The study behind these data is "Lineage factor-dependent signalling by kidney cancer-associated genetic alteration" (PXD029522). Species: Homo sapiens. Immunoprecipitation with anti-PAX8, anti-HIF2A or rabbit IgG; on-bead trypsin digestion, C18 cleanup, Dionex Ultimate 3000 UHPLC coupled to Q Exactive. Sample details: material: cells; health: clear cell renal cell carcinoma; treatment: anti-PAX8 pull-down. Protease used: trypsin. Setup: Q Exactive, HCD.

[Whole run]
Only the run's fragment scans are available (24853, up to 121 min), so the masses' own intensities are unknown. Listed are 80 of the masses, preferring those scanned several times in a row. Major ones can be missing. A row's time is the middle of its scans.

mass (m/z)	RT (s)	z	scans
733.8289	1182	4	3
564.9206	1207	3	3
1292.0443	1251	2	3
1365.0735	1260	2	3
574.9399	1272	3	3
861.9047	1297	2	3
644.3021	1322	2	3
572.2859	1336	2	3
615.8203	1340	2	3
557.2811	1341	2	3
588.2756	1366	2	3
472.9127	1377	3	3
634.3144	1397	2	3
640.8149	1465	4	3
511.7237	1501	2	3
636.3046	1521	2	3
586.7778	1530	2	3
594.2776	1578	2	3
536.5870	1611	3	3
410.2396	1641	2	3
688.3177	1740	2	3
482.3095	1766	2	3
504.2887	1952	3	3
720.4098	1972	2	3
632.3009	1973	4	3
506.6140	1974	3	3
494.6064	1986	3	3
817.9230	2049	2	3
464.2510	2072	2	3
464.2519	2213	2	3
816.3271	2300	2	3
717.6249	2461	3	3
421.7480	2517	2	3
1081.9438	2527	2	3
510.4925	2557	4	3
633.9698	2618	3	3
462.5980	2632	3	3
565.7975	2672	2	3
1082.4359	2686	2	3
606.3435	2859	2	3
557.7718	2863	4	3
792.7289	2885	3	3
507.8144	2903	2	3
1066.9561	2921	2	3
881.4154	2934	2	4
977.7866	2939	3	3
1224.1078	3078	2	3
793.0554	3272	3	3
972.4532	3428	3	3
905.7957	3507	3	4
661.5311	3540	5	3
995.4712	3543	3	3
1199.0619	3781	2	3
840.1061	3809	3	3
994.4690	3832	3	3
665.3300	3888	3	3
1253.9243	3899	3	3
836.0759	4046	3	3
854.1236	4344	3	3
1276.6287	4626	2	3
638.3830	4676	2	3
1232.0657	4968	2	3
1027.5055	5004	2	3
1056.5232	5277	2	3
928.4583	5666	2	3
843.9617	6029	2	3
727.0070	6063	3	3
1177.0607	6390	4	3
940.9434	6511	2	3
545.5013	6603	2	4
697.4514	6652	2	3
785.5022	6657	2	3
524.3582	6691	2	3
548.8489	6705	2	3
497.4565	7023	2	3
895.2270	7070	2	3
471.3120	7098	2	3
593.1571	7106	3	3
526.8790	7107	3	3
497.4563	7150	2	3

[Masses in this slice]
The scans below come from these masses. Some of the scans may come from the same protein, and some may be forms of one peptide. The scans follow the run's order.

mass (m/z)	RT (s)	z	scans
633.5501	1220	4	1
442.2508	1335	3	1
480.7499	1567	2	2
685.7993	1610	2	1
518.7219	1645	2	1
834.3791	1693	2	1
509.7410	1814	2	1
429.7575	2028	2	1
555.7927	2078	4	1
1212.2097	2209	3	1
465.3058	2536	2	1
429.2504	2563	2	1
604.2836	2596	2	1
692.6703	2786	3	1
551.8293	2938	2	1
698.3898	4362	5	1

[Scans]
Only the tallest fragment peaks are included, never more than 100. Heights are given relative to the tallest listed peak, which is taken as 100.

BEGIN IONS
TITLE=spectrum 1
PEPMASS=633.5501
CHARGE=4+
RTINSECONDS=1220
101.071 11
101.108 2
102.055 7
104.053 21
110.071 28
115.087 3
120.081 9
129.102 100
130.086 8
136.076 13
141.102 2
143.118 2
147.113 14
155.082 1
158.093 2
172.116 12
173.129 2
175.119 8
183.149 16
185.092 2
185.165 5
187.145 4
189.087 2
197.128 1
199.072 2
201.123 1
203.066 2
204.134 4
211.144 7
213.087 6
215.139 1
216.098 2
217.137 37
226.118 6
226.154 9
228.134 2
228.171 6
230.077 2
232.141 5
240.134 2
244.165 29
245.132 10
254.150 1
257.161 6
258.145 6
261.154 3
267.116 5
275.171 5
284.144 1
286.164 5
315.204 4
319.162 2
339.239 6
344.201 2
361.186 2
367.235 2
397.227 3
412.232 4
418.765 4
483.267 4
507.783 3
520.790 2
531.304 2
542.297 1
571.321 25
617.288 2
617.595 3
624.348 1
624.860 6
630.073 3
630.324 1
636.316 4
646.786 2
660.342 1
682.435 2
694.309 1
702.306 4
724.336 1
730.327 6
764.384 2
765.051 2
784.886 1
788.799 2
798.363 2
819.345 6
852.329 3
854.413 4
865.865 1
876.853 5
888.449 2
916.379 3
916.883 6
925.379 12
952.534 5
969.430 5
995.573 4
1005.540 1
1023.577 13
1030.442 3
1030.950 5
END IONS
Proposed sequence: MLVKPLPDSEEEGHDNQEAHQK (prob. 0.99)
Protein: Nuclear receptor coactivator 2 (NCOA2, Q15596)
Identified fragments: Q immonium (101.071) | K immonium (101.108) | E immonium (102.055) | M immonium (104.053) | H immonium (110.071) | y1-H2O (129.102) | y1-NH3 (130.086) | y1 (147.113) | a2 (217.137) | b4-NH3++ (228.134) | b2 (245.132) | y2-H2O (257.161) | y2-NH3 (258.145) | y2 (275.171) | int(KPL) (339.239) | b3 (344.201) | y3 (412.232) | y4 (483.267) | y11++ (646.786) | b6 (682.435) | y12-H2O++ (702.306) | y14++ (819.345) | y7 (854.413) | y15++ (876.853) | y16-H2O++ (916.379) | y16-NH3++ (916.883) | y16++ (925.379) | y8 (969.430) | y18++ (1030.442) | y18++ 13C (1030.950)

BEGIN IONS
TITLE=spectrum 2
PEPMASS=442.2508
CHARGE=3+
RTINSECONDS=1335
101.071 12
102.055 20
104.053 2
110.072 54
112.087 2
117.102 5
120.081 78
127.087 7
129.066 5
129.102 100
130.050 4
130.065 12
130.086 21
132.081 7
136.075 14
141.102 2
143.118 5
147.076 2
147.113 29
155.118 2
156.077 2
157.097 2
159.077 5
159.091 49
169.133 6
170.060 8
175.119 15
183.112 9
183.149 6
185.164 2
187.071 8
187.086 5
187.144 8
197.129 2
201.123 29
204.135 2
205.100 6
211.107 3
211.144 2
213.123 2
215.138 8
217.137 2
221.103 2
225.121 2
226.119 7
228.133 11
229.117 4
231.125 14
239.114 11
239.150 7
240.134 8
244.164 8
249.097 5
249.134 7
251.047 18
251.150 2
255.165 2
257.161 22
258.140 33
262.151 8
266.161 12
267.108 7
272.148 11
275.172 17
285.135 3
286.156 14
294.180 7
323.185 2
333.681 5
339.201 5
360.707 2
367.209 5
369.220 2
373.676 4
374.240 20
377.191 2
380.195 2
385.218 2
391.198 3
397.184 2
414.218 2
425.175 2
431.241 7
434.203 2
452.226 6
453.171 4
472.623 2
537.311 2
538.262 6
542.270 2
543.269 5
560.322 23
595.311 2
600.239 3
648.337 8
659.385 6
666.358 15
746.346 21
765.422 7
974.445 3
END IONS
Proposed sequence: KHTLGEVWVQK (prob. 0.99)
Protein: 60S ribosomal export protein NMD3 (NMD3, Q96D46)
Identified fragments: Q immonium (101.071) | E immonium (102.055) | H immonium (110.072) | y1-H2O (129.102) | y1-NH3 (130.086) | y1 (147.113) | W immonium (159.091) | b2-NH3 (249.134) | y2-H2O (257.161) | y2-NH3 (258.140) | b2 (266.161) | y4-NH3++ (272.148) | y2 (275.172) | b6++ (333.681) | b3 (367.209) | y3 (374.240) | y7-H2O++ (414.218) | b5 (537.311) | y4 (560.322) | b6-H2O (648.337) | y5 (659.385) | b6 (666.358) | b7 (765.422)

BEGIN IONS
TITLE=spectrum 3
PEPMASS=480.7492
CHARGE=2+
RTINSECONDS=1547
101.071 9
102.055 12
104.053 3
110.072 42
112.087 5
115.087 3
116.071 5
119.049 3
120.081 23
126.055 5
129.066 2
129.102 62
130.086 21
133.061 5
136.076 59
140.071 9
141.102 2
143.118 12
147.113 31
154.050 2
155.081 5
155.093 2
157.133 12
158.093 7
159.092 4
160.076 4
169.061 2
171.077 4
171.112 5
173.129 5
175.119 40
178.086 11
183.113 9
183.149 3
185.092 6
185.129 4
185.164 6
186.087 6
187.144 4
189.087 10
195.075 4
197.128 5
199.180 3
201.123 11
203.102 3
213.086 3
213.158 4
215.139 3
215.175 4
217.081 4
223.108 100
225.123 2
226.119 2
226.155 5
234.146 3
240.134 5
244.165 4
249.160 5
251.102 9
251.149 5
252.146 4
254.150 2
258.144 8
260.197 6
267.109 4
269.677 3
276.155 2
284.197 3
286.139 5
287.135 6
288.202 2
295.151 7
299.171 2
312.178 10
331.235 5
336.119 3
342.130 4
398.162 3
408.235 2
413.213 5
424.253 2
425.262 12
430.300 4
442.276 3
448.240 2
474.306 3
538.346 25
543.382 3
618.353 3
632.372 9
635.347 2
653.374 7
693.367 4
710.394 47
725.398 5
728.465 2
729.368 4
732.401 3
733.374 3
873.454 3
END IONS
Proposed sequence: SYGDILHR (prob. 0.99)
Protein: Integrator complex subunit 10 (INTS10, Q9NVR2)
Identified fragments: H immonium (110.072) | R-NH3 immonium (112.087) | Y immonium (136.076) | y1-NH3 (158.093) | y1 (175.119) | a2 (223.108) | b2 (251.102) | int(LH) (251.149) | y4++ (269.677) | int(GDI) (286.139) | y2-NH3 (295.151) | y2 (312.178) | int(YGD) (336.119) | y3-NH3 (408.235) | y3 (425.262) | y4 (538.346) | y5 (653.374) | y6-NH3 (693.367) | y6 (710.394) | y7 (873.454)
Probably co-isolated: ETGQIVAIK (2+, m/z 479.78): y1 (147.113) | y2 (260.197) | y3 (331.235) | y4 (430.300) | y5 (543.382) | y7 (728.465)

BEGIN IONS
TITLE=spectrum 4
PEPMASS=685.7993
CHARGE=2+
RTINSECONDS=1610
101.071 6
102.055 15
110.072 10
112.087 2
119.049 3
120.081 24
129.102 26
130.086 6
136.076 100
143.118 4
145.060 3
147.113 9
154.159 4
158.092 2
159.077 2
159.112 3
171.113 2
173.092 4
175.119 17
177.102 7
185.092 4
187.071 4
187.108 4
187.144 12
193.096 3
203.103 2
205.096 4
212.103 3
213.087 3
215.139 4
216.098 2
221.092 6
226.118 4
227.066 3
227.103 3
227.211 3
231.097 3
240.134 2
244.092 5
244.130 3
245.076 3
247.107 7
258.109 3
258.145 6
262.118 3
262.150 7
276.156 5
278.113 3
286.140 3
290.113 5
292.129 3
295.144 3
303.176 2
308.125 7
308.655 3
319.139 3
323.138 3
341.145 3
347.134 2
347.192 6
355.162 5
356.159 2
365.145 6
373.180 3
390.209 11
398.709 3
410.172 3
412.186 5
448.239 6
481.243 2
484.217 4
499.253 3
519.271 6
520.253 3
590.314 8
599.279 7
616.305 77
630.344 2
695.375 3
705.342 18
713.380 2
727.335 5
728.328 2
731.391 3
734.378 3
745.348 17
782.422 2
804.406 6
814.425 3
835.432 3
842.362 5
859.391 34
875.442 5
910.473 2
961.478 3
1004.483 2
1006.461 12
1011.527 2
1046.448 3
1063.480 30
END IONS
Proposed sequence: SGYGFNEPEQSR (prob. 0.99)
Protein: DBIRD complex subunit ZNF326 (ZNF326, Q5BKZ1)
Identified fragments: Q immonium (101.071) | E immonium (102.055) | R-NH3 immonium (112.087) | F immonium (120.081) | Y immonium (136.076) | b2 (145.060) | y1-NH3 (158.092) | y1 (175.119) | int(GF-CO) (177.102) | int(GY-CO) (193.096) | int(GF) (205.096) | int(QS) (216.098) | int(GY) (221.092) | int(EP) (227.103) | int(NE) (244.092) | int(EQ) (258.109) | int(FN) (262.118) | y2 (262.150) | int(GYG) (278.113) | b3-H2O (290.113) | b3 (308.125) | int(GFN) (319.139) | int(NEP-H2O) (323.138) | int(NEP) (341.145) | b4-H2O (347.134) | int(PEQ) (355.162) | b4 (365.145) | y6++ (373.180) | y3 (390.209) | y5-NH3 (599.279) | y5 (616.305) | y6-H2O (727.335) | y6 (745.348) | y7-NH3 (842.362) | y7 (859.391) | y8 (1006.461) | y9-NH3 (1046.448) | y9 (1063.480)

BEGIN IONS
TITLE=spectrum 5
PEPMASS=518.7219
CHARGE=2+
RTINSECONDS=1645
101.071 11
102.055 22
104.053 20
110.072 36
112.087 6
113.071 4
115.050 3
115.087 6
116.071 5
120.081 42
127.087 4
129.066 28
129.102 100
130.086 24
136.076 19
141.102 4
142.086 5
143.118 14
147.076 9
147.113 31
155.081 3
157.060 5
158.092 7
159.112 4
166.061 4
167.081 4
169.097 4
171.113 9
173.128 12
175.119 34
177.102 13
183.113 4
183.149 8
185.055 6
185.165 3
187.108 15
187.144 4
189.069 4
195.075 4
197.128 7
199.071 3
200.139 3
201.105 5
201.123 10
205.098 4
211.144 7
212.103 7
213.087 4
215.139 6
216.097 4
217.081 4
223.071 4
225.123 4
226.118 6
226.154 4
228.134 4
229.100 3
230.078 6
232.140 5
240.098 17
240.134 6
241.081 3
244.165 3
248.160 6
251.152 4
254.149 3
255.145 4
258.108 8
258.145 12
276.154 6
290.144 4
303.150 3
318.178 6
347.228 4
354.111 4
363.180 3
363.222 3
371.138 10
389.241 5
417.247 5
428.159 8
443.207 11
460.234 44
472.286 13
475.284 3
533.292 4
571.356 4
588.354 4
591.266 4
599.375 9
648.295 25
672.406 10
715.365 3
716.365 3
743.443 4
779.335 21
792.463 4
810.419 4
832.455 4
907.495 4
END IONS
Proposed sequence: EQMGMPMGR (prob. 0.99)
Protein: Nuclear receptor coactivator 2 (NCOA2, Q15596)
Identified fragments: Q immonium (101.071) | a1 (102.055) | M immonium (104.053) | R-NH3 immonium (112.087) | y1-NH3 (158.092) | y1 (175.119) | y2 (232.140) | b2-H2O (240.098) | b2-NH3 (241.081) | b2 (258.108) | y3 (363.180) | b3-H2O (371.138) | b4-H2O (428.159) | y4-NH3 (443.207) | y4 (460.234) | y6 (648.295) | y7 (779.335)

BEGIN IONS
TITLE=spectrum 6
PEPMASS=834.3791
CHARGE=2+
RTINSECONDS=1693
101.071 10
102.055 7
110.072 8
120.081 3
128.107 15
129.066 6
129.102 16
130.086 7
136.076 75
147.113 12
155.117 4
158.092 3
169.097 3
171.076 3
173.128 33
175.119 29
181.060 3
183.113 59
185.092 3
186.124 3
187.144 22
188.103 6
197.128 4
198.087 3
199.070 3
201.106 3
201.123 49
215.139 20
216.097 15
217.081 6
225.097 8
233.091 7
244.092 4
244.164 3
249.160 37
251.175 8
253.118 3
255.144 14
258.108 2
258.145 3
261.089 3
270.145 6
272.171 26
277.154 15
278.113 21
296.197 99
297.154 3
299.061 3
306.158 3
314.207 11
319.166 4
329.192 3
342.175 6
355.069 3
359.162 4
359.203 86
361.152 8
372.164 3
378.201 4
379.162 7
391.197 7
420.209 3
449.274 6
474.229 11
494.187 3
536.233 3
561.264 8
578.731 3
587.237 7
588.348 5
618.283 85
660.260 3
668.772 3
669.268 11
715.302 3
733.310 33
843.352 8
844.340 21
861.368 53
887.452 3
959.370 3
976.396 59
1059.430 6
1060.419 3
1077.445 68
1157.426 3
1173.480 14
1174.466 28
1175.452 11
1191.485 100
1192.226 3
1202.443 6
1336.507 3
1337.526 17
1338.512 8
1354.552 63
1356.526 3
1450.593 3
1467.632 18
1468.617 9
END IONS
Proposed sequence: VTLYNTDQDGSDSPR (prob. 0.99)
Protein: Forkhead box protein J3 (FOXJ3, Q9UPW0)
Identified fragments: Q immonium (101.071) | Y immonium (136.076) | y1-NH3 (158.092) | a2 (173.128) | y1 (175.119) | b2-H2O (183.113) | int(SP) (185.092) | int(TL-CO) (187.144) | int(NT-CO) (188.103) | int(TL-H2O) (197.128) | int(NT-H2O) (198.087) | int(TD-H2O) (199.070) | b2 (201.123) | int(TL) (215.139) | int(NT) (216.097) | int(TD) (217.081) | int(DQ) (244.092) | int(LY-CO) (249.160) | y2-NH3 (255.144) | y2 (272.171) | int(LY) (277.154) | int(YN) (278.113) | b3-H2O (296.197) | b3 (314.207) | y3-NH3 (342.175) | y3 (359.203) | int(YNT-H2O) (361.152) | int(TLY) (378.201) | int(YNT) (379.162) | int(LYN) (391.197) | y4 (474.229) | int(YNTD) (494.187) | y5 (561.264) | y11-H2O++ (587.237) | y6 (618.283) | y12-H2O++ (668.772) | y12-NH3++ (669.268) | y7-H2O (715.302) | y7 (733.310) | y8-H2O (843.352) | y8-NH3 (844.340) | y8 (861.368) | y9-NH3 (959.370) | y9 (976.396) | y10-H2O (1059.430) | y10-NH3 (1060.419) | y10 (1077.445) | y11-H2O (1173.480) | y11-NH3 (1174.466) | y11 (1191.485) | y12-NH3 (1337.526) | y12 (1354.552) | y13 (1467.632)

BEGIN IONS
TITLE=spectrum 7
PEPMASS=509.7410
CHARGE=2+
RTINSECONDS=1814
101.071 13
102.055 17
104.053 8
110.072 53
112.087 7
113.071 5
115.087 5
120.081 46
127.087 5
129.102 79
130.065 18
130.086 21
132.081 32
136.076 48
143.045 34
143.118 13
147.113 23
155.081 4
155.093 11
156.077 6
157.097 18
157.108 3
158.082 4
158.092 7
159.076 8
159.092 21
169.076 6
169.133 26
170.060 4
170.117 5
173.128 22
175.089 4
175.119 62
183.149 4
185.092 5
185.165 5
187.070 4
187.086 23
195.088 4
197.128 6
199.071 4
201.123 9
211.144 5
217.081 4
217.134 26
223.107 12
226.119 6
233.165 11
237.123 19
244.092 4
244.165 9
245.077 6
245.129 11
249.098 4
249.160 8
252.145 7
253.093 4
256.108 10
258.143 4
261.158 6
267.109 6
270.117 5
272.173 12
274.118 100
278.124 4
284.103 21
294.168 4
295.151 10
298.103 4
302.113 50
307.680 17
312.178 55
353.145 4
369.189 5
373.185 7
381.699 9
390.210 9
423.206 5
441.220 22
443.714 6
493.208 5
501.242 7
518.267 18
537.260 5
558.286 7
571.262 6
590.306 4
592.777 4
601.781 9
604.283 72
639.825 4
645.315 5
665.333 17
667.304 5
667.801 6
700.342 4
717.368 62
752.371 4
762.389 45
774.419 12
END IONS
Proposed sequence: DWLYEHR (prob. 0.99)
Protein: Homeobox protein TGIF1 (TGIF1, Q15583)
Identified fragments: E immonium (102.055) | H immonium (110.072) | R-NH3 immonium (112.087) | Y immonium (136.076) | y1-H2O (157.108) | y1-NH3 (158.092) | W immonium (159.092) | y1 (175.119) | a2 (274.118) | b2-H2O (284.103) | y2-H2O (294.168) | y2-NH3 (295.151) | b2 (302.113) | y2 (312.178) | y3-H2O (423.206) | y3 (441.220) | y6-NH3++ (443.714) | y4 (604.283) | y5-NH3 (700.342) | y5 (717.368)

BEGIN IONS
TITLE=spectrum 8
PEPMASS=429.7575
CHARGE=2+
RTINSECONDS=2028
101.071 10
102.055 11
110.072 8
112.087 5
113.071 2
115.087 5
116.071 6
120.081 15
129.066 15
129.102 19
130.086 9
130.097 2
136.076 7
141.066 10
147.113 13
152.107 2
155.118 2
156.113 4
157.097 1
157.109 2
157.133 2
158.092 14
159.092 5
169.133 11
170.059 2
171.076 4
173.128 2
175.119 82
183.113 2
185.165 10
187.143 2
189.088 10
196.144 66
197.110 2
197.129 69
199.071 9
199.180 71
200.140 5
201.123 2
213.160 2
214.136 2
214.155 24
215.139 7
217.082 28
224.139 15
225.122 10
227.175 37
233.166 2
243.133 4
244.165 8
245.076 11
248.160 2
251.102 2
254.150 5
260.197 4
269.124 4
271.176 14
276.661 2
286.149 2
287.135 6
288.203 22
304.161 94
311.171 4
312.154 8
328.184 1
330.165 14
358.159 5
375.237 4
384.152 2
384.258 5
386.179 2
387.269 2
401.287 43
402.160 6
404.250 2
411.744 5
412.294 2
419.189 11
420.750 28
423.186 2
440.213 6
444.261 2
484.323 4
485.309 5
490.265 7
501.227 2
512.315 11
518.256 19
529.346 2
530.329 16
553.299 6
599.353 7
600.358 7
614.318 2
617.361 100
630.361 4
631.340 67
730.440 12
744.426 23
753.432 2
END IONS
Proposed sequence: QLSELLR (prob. 0.98)
Protein: CREB-binding protein (CREBBP, Q92793) (or a close relative)
Identified fragments: a1 (101.071) | E immonium (102.055) | R-NH3 immonium (112.087) | y1-H2O (157.109) | y1-NH3 (158.092) | y1 (175.119) | a2 (214.155) | b2-H2O (224.139) | b2-NH3 (225.122) | y2-NH3 (271.176) | y2 (288.203) | b3-H2O (311.171) | b3-NH3 (312.154) | int(LSE) (330.165) | y3-NH3 (384.258) | y3 (401.287) | parent-H2O++ (420.750) | b4-H2O (440.213) | y4-H2O (512.315) | y4 (530.329) | b5-H2O (553.299) | y5-H2O (599.353) | y5 (617.361) | y6 (730.440)

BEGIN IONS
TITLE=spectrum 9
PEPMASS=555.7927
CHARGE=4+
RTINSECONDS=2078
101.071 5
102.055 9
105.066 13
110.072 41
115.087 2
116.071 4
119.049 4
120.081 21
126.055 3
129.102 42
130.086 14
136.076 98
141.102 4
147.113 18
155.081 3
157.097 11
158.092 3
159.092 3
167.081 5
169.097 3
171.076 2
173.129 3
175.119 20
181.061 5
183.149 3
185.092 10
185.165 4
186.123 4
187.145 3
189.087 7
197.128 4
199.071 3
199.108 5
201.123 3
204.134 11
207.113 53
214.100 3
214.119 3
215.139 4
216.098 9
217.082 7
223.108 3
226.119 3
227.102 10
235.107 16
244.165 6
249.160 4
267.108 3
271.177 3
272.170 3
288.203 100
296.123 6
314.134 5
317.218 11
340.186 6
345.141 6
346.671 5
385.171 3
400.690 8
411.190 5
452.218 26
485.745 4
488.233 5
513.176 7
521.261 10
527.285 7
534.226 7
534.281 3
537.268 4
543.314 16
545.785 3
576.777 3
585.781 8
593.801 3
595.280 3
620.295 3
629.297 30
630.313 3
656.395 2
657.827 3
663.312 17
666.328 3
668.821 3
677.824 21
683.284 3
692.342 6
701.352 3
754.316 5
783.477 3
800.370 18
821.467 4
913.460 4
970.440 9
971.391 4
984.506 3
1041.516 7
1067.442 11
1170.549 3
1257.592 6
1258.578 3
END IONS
Proposed sequence: SQELHLRPESHSYLPELGK (prob. 0.99)
Protein: Nuclear receptor corepressor 2 (NCOR2, Q9Y618)
Identified fragments: Q immonium (101.071) | E immonium (102.055) | H immonium (110.072) | y1-H2O (129.102) | y1-NH3 (130.086) | Y immonium (136.076) | y1 (147.113) | y2-H2O (186.123) | b2-NH3 (199.071) | y2 (204.134) | b2 (216.098) | int(PES-H2O) (296.123) | int(PES) (314.134) | y3 (317.218) | int(LPE) (340.186) | b3 (345.141) | b9-NH3++ (537.268) | y5 (543.314) | b9++ (545.785) | b5 (595.280) | y11++ (630.313) | y6 (656.395) | b11++ (657.827) | b12-H2O++ (692.342) | b12++ (701.352)

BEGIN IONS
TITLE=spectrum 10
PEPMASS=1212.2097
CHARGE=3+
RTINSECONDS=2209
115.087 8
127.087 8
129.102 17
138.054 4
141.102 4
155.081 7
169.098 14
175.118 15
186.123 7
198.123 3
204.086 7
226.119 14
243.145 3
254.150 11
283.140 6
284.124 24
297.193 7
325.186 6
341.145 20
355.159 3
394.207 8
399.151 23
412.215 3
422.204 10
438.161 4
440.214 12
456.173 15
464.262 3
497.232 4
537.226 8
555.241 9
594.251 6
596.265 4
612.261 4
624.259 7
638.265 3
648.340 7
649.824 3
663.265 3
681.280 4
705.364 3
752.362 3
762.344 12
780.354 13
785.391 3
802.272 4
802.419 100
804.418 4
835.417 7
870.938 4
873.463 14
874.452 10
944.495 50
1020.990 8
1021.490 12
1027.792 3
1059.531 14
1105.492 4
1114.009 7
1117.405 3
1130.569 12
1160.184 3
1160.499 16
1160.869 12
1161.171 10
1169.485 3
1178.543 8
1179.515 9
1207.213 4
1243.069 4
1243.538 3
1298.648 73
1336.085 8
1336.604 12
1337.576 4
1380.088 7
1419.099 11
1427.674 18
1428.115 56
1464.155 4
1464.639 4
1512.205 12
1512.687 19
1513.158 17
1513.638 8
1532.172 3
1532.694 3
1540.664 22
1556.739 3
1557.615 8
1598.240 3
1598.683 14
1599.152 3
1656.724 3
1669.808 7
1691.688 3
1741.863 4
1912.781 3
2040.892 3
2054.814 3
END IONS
Proposed sequence: VGPADDGPAPSGEEEGEGGGEAGGKEPAADAAPGPSAAFR (prob. 0.99)
Protein: General transcription factor 3C polypeptide 4 (GTF3C4, Q9UKN8)
Identified fragments: int(GP-CO) (127.087) | a2 (129.102) | int(PA-CO) (141.102) | int(GP) (155.081) | int(PA) (169.098) | y1 (175.118) | int(GK) (186.123) | int(GPA) (226.119) | int(GGK) (243.145) | b3 (254.150) | int(PAD) (284.124) | a4 (297.193) | b4 (325.186) | int(GPAD) (341.145) | int(PAAD) (355.159) | int(PADD) (399.151) | b5-H2O (422.204) | b5 (440.214) | int(PADDG) (456.173) | y4 (464.262) | int(PAADAA) (497.232) | b6-H2O (537.226) | b6 (555.241) | b7-H2O (594.251) | b7 (612.261) | y6 (648.340) | y14++ (649.824) | y7 (705.364) | a9 (752.362) | b9-H2O (762.344) | b9 (780.354) | y8-NH3 (785.391) | y8 (802.419) | y18++ (835.417) | y19++ (870.938) | y9 (873.463) | y10 (944.495) | y23++ (1020.990) | y23++ 13C (1021.490) | y11 (1059.531) | y25-NH3++ (1105.492) | y25++ (1114.009) | y12 (1130.569) | y38+++ (1160.184) | b26-NH3++ (1160.499) | y26++ (1178.543) | y27++ (1243.069) | y14 (1298.648) | y29++ (1336.085) | b30-NH3++ (1337.576) | y15 (1427.674) | y31++ (1428.115) | y33++ (1512.205) | y34-NH3++ (1532.172) | y34++ (1540.664) | y35++ (1598.240) | y18 (1669.808)

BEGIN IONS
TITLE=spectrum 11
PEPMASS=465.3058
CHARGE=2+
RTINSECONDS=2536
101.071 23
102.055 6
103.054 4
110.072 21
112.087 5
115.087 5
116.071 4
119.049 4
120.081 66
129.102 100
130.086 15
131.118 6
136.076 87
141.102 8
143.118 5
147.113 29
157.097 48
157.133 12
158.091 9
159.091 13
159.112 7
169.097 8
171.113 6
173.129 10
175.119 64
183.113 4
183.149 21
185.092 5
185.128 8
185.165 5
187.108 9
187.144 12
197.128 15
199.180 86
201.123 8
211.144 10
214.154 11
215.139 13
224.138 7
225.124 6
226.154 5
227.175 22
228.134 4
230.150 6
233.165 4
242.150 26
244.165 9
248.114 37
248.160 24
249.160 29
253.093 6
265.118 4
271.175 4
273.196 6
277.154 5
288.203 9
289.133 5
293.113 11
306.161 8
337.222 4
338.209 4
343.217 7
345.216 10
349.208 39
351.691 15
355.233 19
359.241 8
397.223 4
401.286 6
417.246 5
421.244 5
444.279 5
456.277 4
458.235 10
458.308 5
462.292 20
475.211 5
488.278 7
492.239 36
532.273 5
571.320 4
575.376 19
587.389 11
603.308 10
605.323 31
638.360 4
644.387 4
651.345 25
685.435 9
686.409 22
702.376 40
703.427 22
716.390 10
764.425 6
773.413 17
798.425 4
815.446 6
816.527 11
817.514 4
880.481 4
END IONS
Proposed sequence: LLQLLTTK (prob. 0.99)
Protein: Nuclear receptor coactivator 2 (NCOA2, Q15596)
Identified fragments: Q immonium (101.071) | y1-H2O (129.102) | y1-NH3 (130.086) | y1 (147.113) | a2 (199.180) | b2 (227.175) | y2-H2O (230.150) | y2 (248.160) | b3-H2O (337.222) | b3-NH3 (338.209) | y6-H2O++ (343.217) | y3 (349.208) | b3 (355.233) | y4-H2O (444.279) | y4 (462.292) | y5 (575.376) | y6-NH3 (686.409)

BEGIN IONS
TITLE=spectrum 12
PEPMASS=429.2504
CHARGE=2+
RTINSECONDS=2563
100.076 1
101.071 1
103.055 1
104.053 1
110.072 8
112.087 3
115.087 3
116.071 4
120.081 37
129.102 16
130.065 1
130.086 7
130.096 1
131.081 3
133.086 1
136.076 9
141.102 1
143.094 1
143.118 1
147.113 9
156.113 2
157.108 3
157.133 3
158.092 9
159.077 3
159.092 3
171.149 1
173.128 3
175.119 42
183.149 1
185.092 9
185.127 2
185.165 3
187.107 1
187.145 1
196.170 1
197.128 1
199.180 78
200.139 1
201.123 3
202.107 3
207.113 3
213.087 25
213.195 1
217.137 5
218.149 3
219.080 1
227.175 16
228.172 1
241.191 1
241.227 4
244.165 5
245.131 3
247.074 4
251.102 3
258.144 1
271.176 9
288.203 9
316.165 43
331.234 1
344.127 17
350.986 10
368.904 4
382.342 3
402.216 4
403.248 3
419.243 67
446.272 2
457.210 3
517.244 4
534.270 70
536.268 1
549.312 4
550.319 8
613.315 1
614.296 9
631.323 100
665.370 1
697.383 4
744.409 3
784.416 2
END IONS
Proposed sequence: LLPDMLR (prob. 0.98)
Protein: Homeobox protein TGIF1 (TGIF1, Q15583) (or a close relative)
Identified fragments: M immonium (104.053) | R-NH3 immonium (112.087) | y1-H2O (157.108) | y1-NH3 (158.092) | y1 (175.119) | int(PD-CO) (185.092) | a2 (199.180) | int(PD) (213.087) | int(ML-CO) (217.137) | int(DM-CO) (219.080) | b2 (227.175) | int(ML) (245.131) | int(DM) (247.074) | y2-NH3 (271.176) | y2 (288.203) | y5++ (316.165) | int(PDM) (344.127) | y3-NH3 (402.216) | y3 (419.243) | int(LPDM) (457.210) | y4-NH3 (517.244) | y4 (534.270) | y5-H2O (613.315) | y5-NH3 (614.296) | y5 (631.323) | b6-H2O (665.370) | y6 (744.409)

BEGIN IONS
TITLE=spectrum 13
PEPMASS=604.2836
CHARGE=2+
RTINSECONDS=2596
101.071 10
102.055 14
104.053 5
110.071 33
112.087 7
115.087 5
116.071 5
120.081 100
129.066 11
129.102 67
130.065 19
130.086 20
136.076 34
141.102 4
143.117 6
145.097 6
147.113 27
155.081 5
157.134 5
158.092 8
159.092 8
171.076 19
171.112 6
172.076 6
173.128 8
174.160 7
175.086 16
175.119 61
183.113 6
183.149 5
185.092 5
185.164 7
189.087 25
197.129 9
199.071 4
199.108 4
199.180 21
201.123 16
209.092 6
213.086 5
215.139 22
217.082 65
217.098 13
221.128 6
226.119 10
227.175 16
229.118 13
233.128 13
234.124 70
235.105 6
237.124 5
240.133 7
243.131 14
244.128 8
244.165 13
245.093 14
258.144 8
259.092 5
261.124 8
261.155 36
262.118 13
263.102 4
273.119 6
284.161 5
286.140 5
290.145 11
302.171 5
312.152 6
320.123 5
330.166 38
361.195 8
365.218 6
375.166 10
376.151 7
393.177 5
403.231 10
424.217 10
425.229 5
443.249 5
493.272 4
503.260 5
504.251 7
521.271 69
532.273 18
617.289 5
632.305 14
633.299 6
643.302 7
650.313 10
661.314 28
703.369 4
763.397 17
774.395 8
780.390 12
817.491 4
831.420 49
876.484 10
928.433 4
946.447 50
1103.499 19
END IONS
Proposed sequence: NFDGLEEIDR (prob. 0.99)
Protein: Nuclear receptor coactivator 2 (NCOA2, Q15596)
Identified fragments: E immonium (102.055) | R-NH3 immonium (112.087) | F immonium (120.081) | y1-NH3 (158.092) | y1 (175.119) | a2 (234.124) | b2-NH3 (245.093) | b2 (262.118) | y2-NH3 (273.119) | int(DGL) (286.140) | y2 (290.145) | int(FDG) (320.123) | y3 (403.231) | y4 (532.273) | y5-H2O (643.302) | y5 (661.314) | y6 (774.395) | y7 (831.420) | y8-H2O (928.433) | y8 (946.447)
Probably co-isolated: TDLLLEPYNK (2+, m/z 603.33): y1 (147.113) | b2 (217.082) | y2 (261.155) | b3 (330.166) | y3 (424.217) | b4 (443.249) | y4 (521.271) | y5 (650.313) | y6 (763.397) | y7 (876.484)

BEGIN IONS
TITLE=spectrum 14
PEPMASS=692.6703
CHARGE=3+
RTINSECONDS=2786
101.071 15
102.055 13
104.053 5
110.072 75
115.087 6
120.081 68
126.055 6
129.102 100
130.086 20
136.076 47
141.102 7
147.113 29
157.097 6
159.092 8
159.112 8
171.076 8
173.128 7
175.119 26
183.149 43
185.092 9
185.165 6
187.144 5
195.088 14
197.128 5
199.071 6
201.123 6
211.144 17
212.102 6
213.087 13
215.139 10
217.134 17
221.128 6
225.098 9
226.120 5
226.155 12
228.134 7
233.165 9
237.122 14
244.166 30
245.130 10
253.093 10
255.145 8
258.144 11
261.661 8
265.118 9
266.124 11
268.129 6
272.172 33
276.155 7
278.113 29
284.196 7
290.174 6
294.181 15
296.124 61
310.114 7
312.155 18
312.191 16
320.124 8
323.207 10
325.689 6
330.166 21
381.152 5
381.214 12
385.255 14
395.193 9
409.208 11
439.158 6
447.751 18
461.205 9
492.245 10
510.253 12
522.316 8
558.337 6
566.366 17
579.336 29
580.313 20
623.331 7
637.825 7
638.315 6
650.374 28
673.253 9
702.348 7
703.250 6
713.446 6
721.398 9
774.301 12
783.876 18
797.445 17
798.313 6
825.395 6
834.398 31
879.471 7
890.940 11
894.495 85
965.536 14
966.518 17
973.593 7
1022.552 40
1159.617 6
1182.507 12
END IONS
Proposed sequence: (pyro)-QSPLTYEDHGAPFAGHLPR (prob. 0.99)
Protein: Nuclear receptor corepressor 2 (NCOR2, Q9Y618)
Identified fragments: Q immonium (101.071) | E immonium (102.055) | H immonium (110.072) | F immonium (120.081) | Y immonium (136.076) | int(SP-CO) (157.097) | a2 (171.076) | y1 (175.119) | int(PL-CO) (183.149) | int(SP) (185.092) | int(LT-CO) (187.144) | int(HG) (195.088) | int(LT-H2O) (197.128) | b2 (199.071) | int(PL) (211.144) | int(LT) (215.139) | int(PF-CO) (217.134) | int(DH-CO) (225.098) | int(GAP) (226.120) | int(TY-CO) (237.122) | int(PF) (245.130) | int(DH) (253.093) | y2-NH3 (255.145) | y4++ (261.661) | int(TY) (265.118) | int(HGA) (266.124) | a3 (268.129) | y2 (272.172) | b3-H2O (278.113) | y5++ (290.174) | int(PLT-H2O) (294.181) | b3 (296.124) | int(DHG) (310.114) | int(PLT) (312.191) | y6++ (325.689) | int(DHGA) (381.152) | a4 (381.214) | y3 (385.255) | b4 (409.208) | int(EDHG) (439.158) | y8++ (447.751) | b5-H2O (492.245) | b5 (510.253) | y4 (522.316) | y5 (579.336) | y11++ (580.313) | int(PFAGHL) (623.331) | y12++ (637.825) | y6 (650.374) | y13++ (702.348) | y14++ (783.876) | y7 (797.445) | y15-H2O++ (825.395) | y15++ (834.398) | y16++ (890.940) | y8 (894.495) | y9 (965.536) | y10 (1022.552) | y11 (1159.617) | b11 (1182.507)

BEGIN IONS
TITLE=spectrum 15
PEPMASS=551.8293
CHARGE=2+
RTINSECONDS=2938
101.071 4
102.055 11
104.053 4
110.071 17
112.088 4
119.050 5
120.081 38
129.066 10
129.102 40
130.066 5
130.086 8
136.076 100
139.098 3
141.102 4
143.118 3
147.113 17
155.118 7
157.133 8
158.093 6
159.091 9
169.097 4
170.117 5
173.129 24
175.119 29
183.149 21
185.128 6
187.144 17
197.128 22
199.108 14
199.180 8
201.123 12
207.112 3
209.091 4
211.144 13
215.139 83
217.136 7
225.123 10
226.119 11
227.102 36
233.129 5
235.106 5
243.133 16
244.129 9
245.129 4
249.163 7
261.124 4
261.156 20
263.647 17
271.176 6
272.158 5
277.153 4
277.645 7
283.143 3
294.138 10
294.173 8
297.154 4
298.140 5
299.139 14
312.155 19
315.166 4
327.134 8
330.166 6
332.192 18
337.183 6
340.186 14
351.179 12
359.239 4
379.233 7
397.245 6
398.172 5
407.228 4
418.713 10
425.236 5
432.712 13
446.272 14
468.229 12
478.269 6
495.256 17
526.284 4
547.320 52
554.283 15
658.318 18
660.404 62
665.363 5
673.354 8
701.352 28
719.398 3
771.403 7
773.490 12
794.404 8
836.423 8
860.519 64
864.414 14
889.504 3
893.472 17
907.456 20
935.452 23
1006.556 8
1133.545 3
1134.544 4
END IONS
Proposed sequence: EISIITSALR (prob. 0.99)
Protein: Integrator complex subunit 10 (INTS10, Q9NVR2)
Identified fragments: a1 (102.055) | R-NH3 immonium (112.088) | y1-NH3 (158.093) | y1 (175.119) | a2 (215.139) | b2-H2O (225.123) | b2 (243.133) | y2-NH3 (271.176) | int(SAL) (272.158) | b3-H2O (312.155) | b3 (330.166) | y3 (359.239) | b4-H2O (425.236) | y4 (446.272) | y5 (547.320) | y6 (660.404) | y7 (773.490) | y8 (860.519)

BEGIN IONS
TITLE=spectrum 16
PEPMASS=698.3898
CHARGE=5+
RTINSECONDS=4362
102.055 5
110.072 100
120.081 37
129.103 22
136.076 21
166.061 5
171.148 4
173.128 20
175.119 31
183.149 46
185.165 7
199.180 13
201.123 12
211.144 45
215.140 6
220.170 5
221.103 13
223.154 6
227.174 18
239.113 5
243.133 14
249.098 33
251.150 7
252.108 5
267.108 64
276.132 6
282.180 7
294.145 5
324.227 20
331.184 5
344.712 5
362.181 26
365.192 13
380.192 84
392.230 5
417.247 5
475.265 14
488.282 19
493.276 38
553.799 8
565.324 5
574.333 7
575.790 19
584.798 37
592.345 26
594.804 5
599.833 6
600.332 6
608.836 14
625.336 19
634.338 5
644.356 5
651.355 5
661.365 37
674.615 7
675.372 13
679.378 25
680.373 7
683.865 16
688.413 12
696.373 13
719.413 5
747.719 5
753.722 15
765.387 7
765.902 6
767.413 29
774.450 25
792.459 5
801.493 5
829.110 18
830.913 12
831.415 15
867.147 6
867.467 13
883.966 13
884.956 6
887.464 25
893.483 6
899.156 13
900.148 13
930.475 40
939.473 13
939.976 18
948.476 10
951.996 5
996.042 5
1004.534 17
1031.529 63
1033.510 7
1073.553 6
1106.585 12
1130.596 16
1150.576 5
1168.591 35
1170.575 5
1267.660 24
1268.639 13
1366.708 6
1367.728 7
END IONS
Proposed sequence: EHLLVSIPLLINHLQAESIVVHTYAAHALER isolated at M+1 (prob. 0.50) or EHLLVSIPLLIN(deam)HLQAESIVVHTYAAHALER (prob. 0.30) or EHLLVSIPLLINHLQ(deam)AESIVVHTYAAHALER (prob. 0.05)
Protein: Exportin-2 (CSE1L, P55060)
Identified fragments under the best match: a1 (102.055) | H immonium (110.072) | Y immonium (136.076) | int(SI-CO) (173.128) | y1 (175.119) | int(IP-CO) (183.149) | int(LL-CO) (199.180) | int(SI) (201.123) | int(IP) (211.144) | int(LE-CO) (215.140) | int(HL-CO) (223.154) | int(LL) (227.174) | a2 (239.113) | int(LE) (243.133) | b2-H2O (249.098) | int(HL) (251.150) | int(NH) (252.108) | b2 (267.108) | int(IPL) (324.227) | b6-H2O++ (331.184) | b3-H2O (362.181) | int(INH) (365.192) | b3 (380.192) | y3 (417.247) | b4-H2O (475.265) | y4 (488.282) | b4 (493.276) | b15+++ (574.333) | y10-H2O++ (575.790) | y10++ (584.798) | b5 (592.345) | y5 (625.336) | y11++ (634.338) | b6-H2O (661.365) | b6 (679.378) | y12++ (683.865) | int(PLLINH) (688.413) | y6 (696.373) | y20+++ (753.722) | y7 (767.413) | b7-H2O (774.450) | b7 (792.459) | y22+++ (829.110) | y16++ (883.966) | y24+++ (899.156) | y8 (930.475) | y17-NH3++ (939.473) | y17-NH3++ 13C (939.976) | b18-NH3++ (996.042) | y18++ (1004.534) | y9 (1031.529) | y10-H2O (1150.576) | y10 (1168.591) | y11 (1267.660) | y12 (1366.708)

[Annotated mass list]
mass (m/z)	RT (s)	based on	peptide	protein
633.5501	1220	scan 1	MLVKPLPDSEEEGHDNQEAHQK	NCOA2
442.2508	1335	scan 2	KHTLGEVWVQK	NMD3
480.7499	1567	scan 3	SYGDILHR	INTS10
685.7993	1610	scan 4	SGYGFNEPEQSR	ZNF326
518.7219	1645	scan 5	EQMGMPMGR	NCOA2
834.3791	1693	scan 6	VTLYNTDQDGSDSPR	FOXJ3
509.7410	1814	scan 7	DWLYEHR	TGIF1
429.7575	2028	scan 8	QLSELLR	CREBBP (or a close relative)
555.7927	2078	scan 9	SQELHLRPESHSYLPELGK	NCOR2
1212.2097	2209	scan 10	VGPADDGPAPSGEEEGEGGGEAGGKEPAADAAPGPSAAFR	GTF3C4
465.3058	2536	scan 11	LLQLLTTK	NCOA2
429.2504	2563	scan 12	LLPDMLR	TGIF1 (or a close relative)
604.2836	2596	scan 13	NFDGLEEIDR	NCOA2
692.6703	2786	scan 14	(pyro)-QSPLTYEDHGAPFAGHLPR	NCOR2
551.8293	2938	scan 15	EISIITSALR	INTS10
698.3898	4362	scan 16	EHLLVSIPLLINHLQAESIVVHTYAAHALER isolated at M+1 (modification uncertain)	CSE1L

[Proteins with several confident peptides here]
- Scans 1, 5, 11 and 13: 4 peptides of Nuclear receptor coactivator 2 (NCOA2, Q15596). These scans cover residues 202-223, 432-440, 641-648 and 1089-1098 of its 1464 residues.
- Scans 3 and 15: 2 peptides of Integrator complex subunit 10 (INTS10, Q9NVR2). These scans cover residues 79-88 and 280-287 of its 710 residues.
- Scans 7 and 12: 2 peptides of Homeobox protein TGIF1 (TGIF1, Q15583). These scans cover residues 181-187 and 222-228 of its 401 residues. 1 of the peptides could also come from a close relative.
- Scans 9 and 14: 2 peptides of Nuclear receptor corepressor 2 (NCOR2, Q9Y618). These scans cover residues 79-97 and 1538-1556 of its 2514 residues.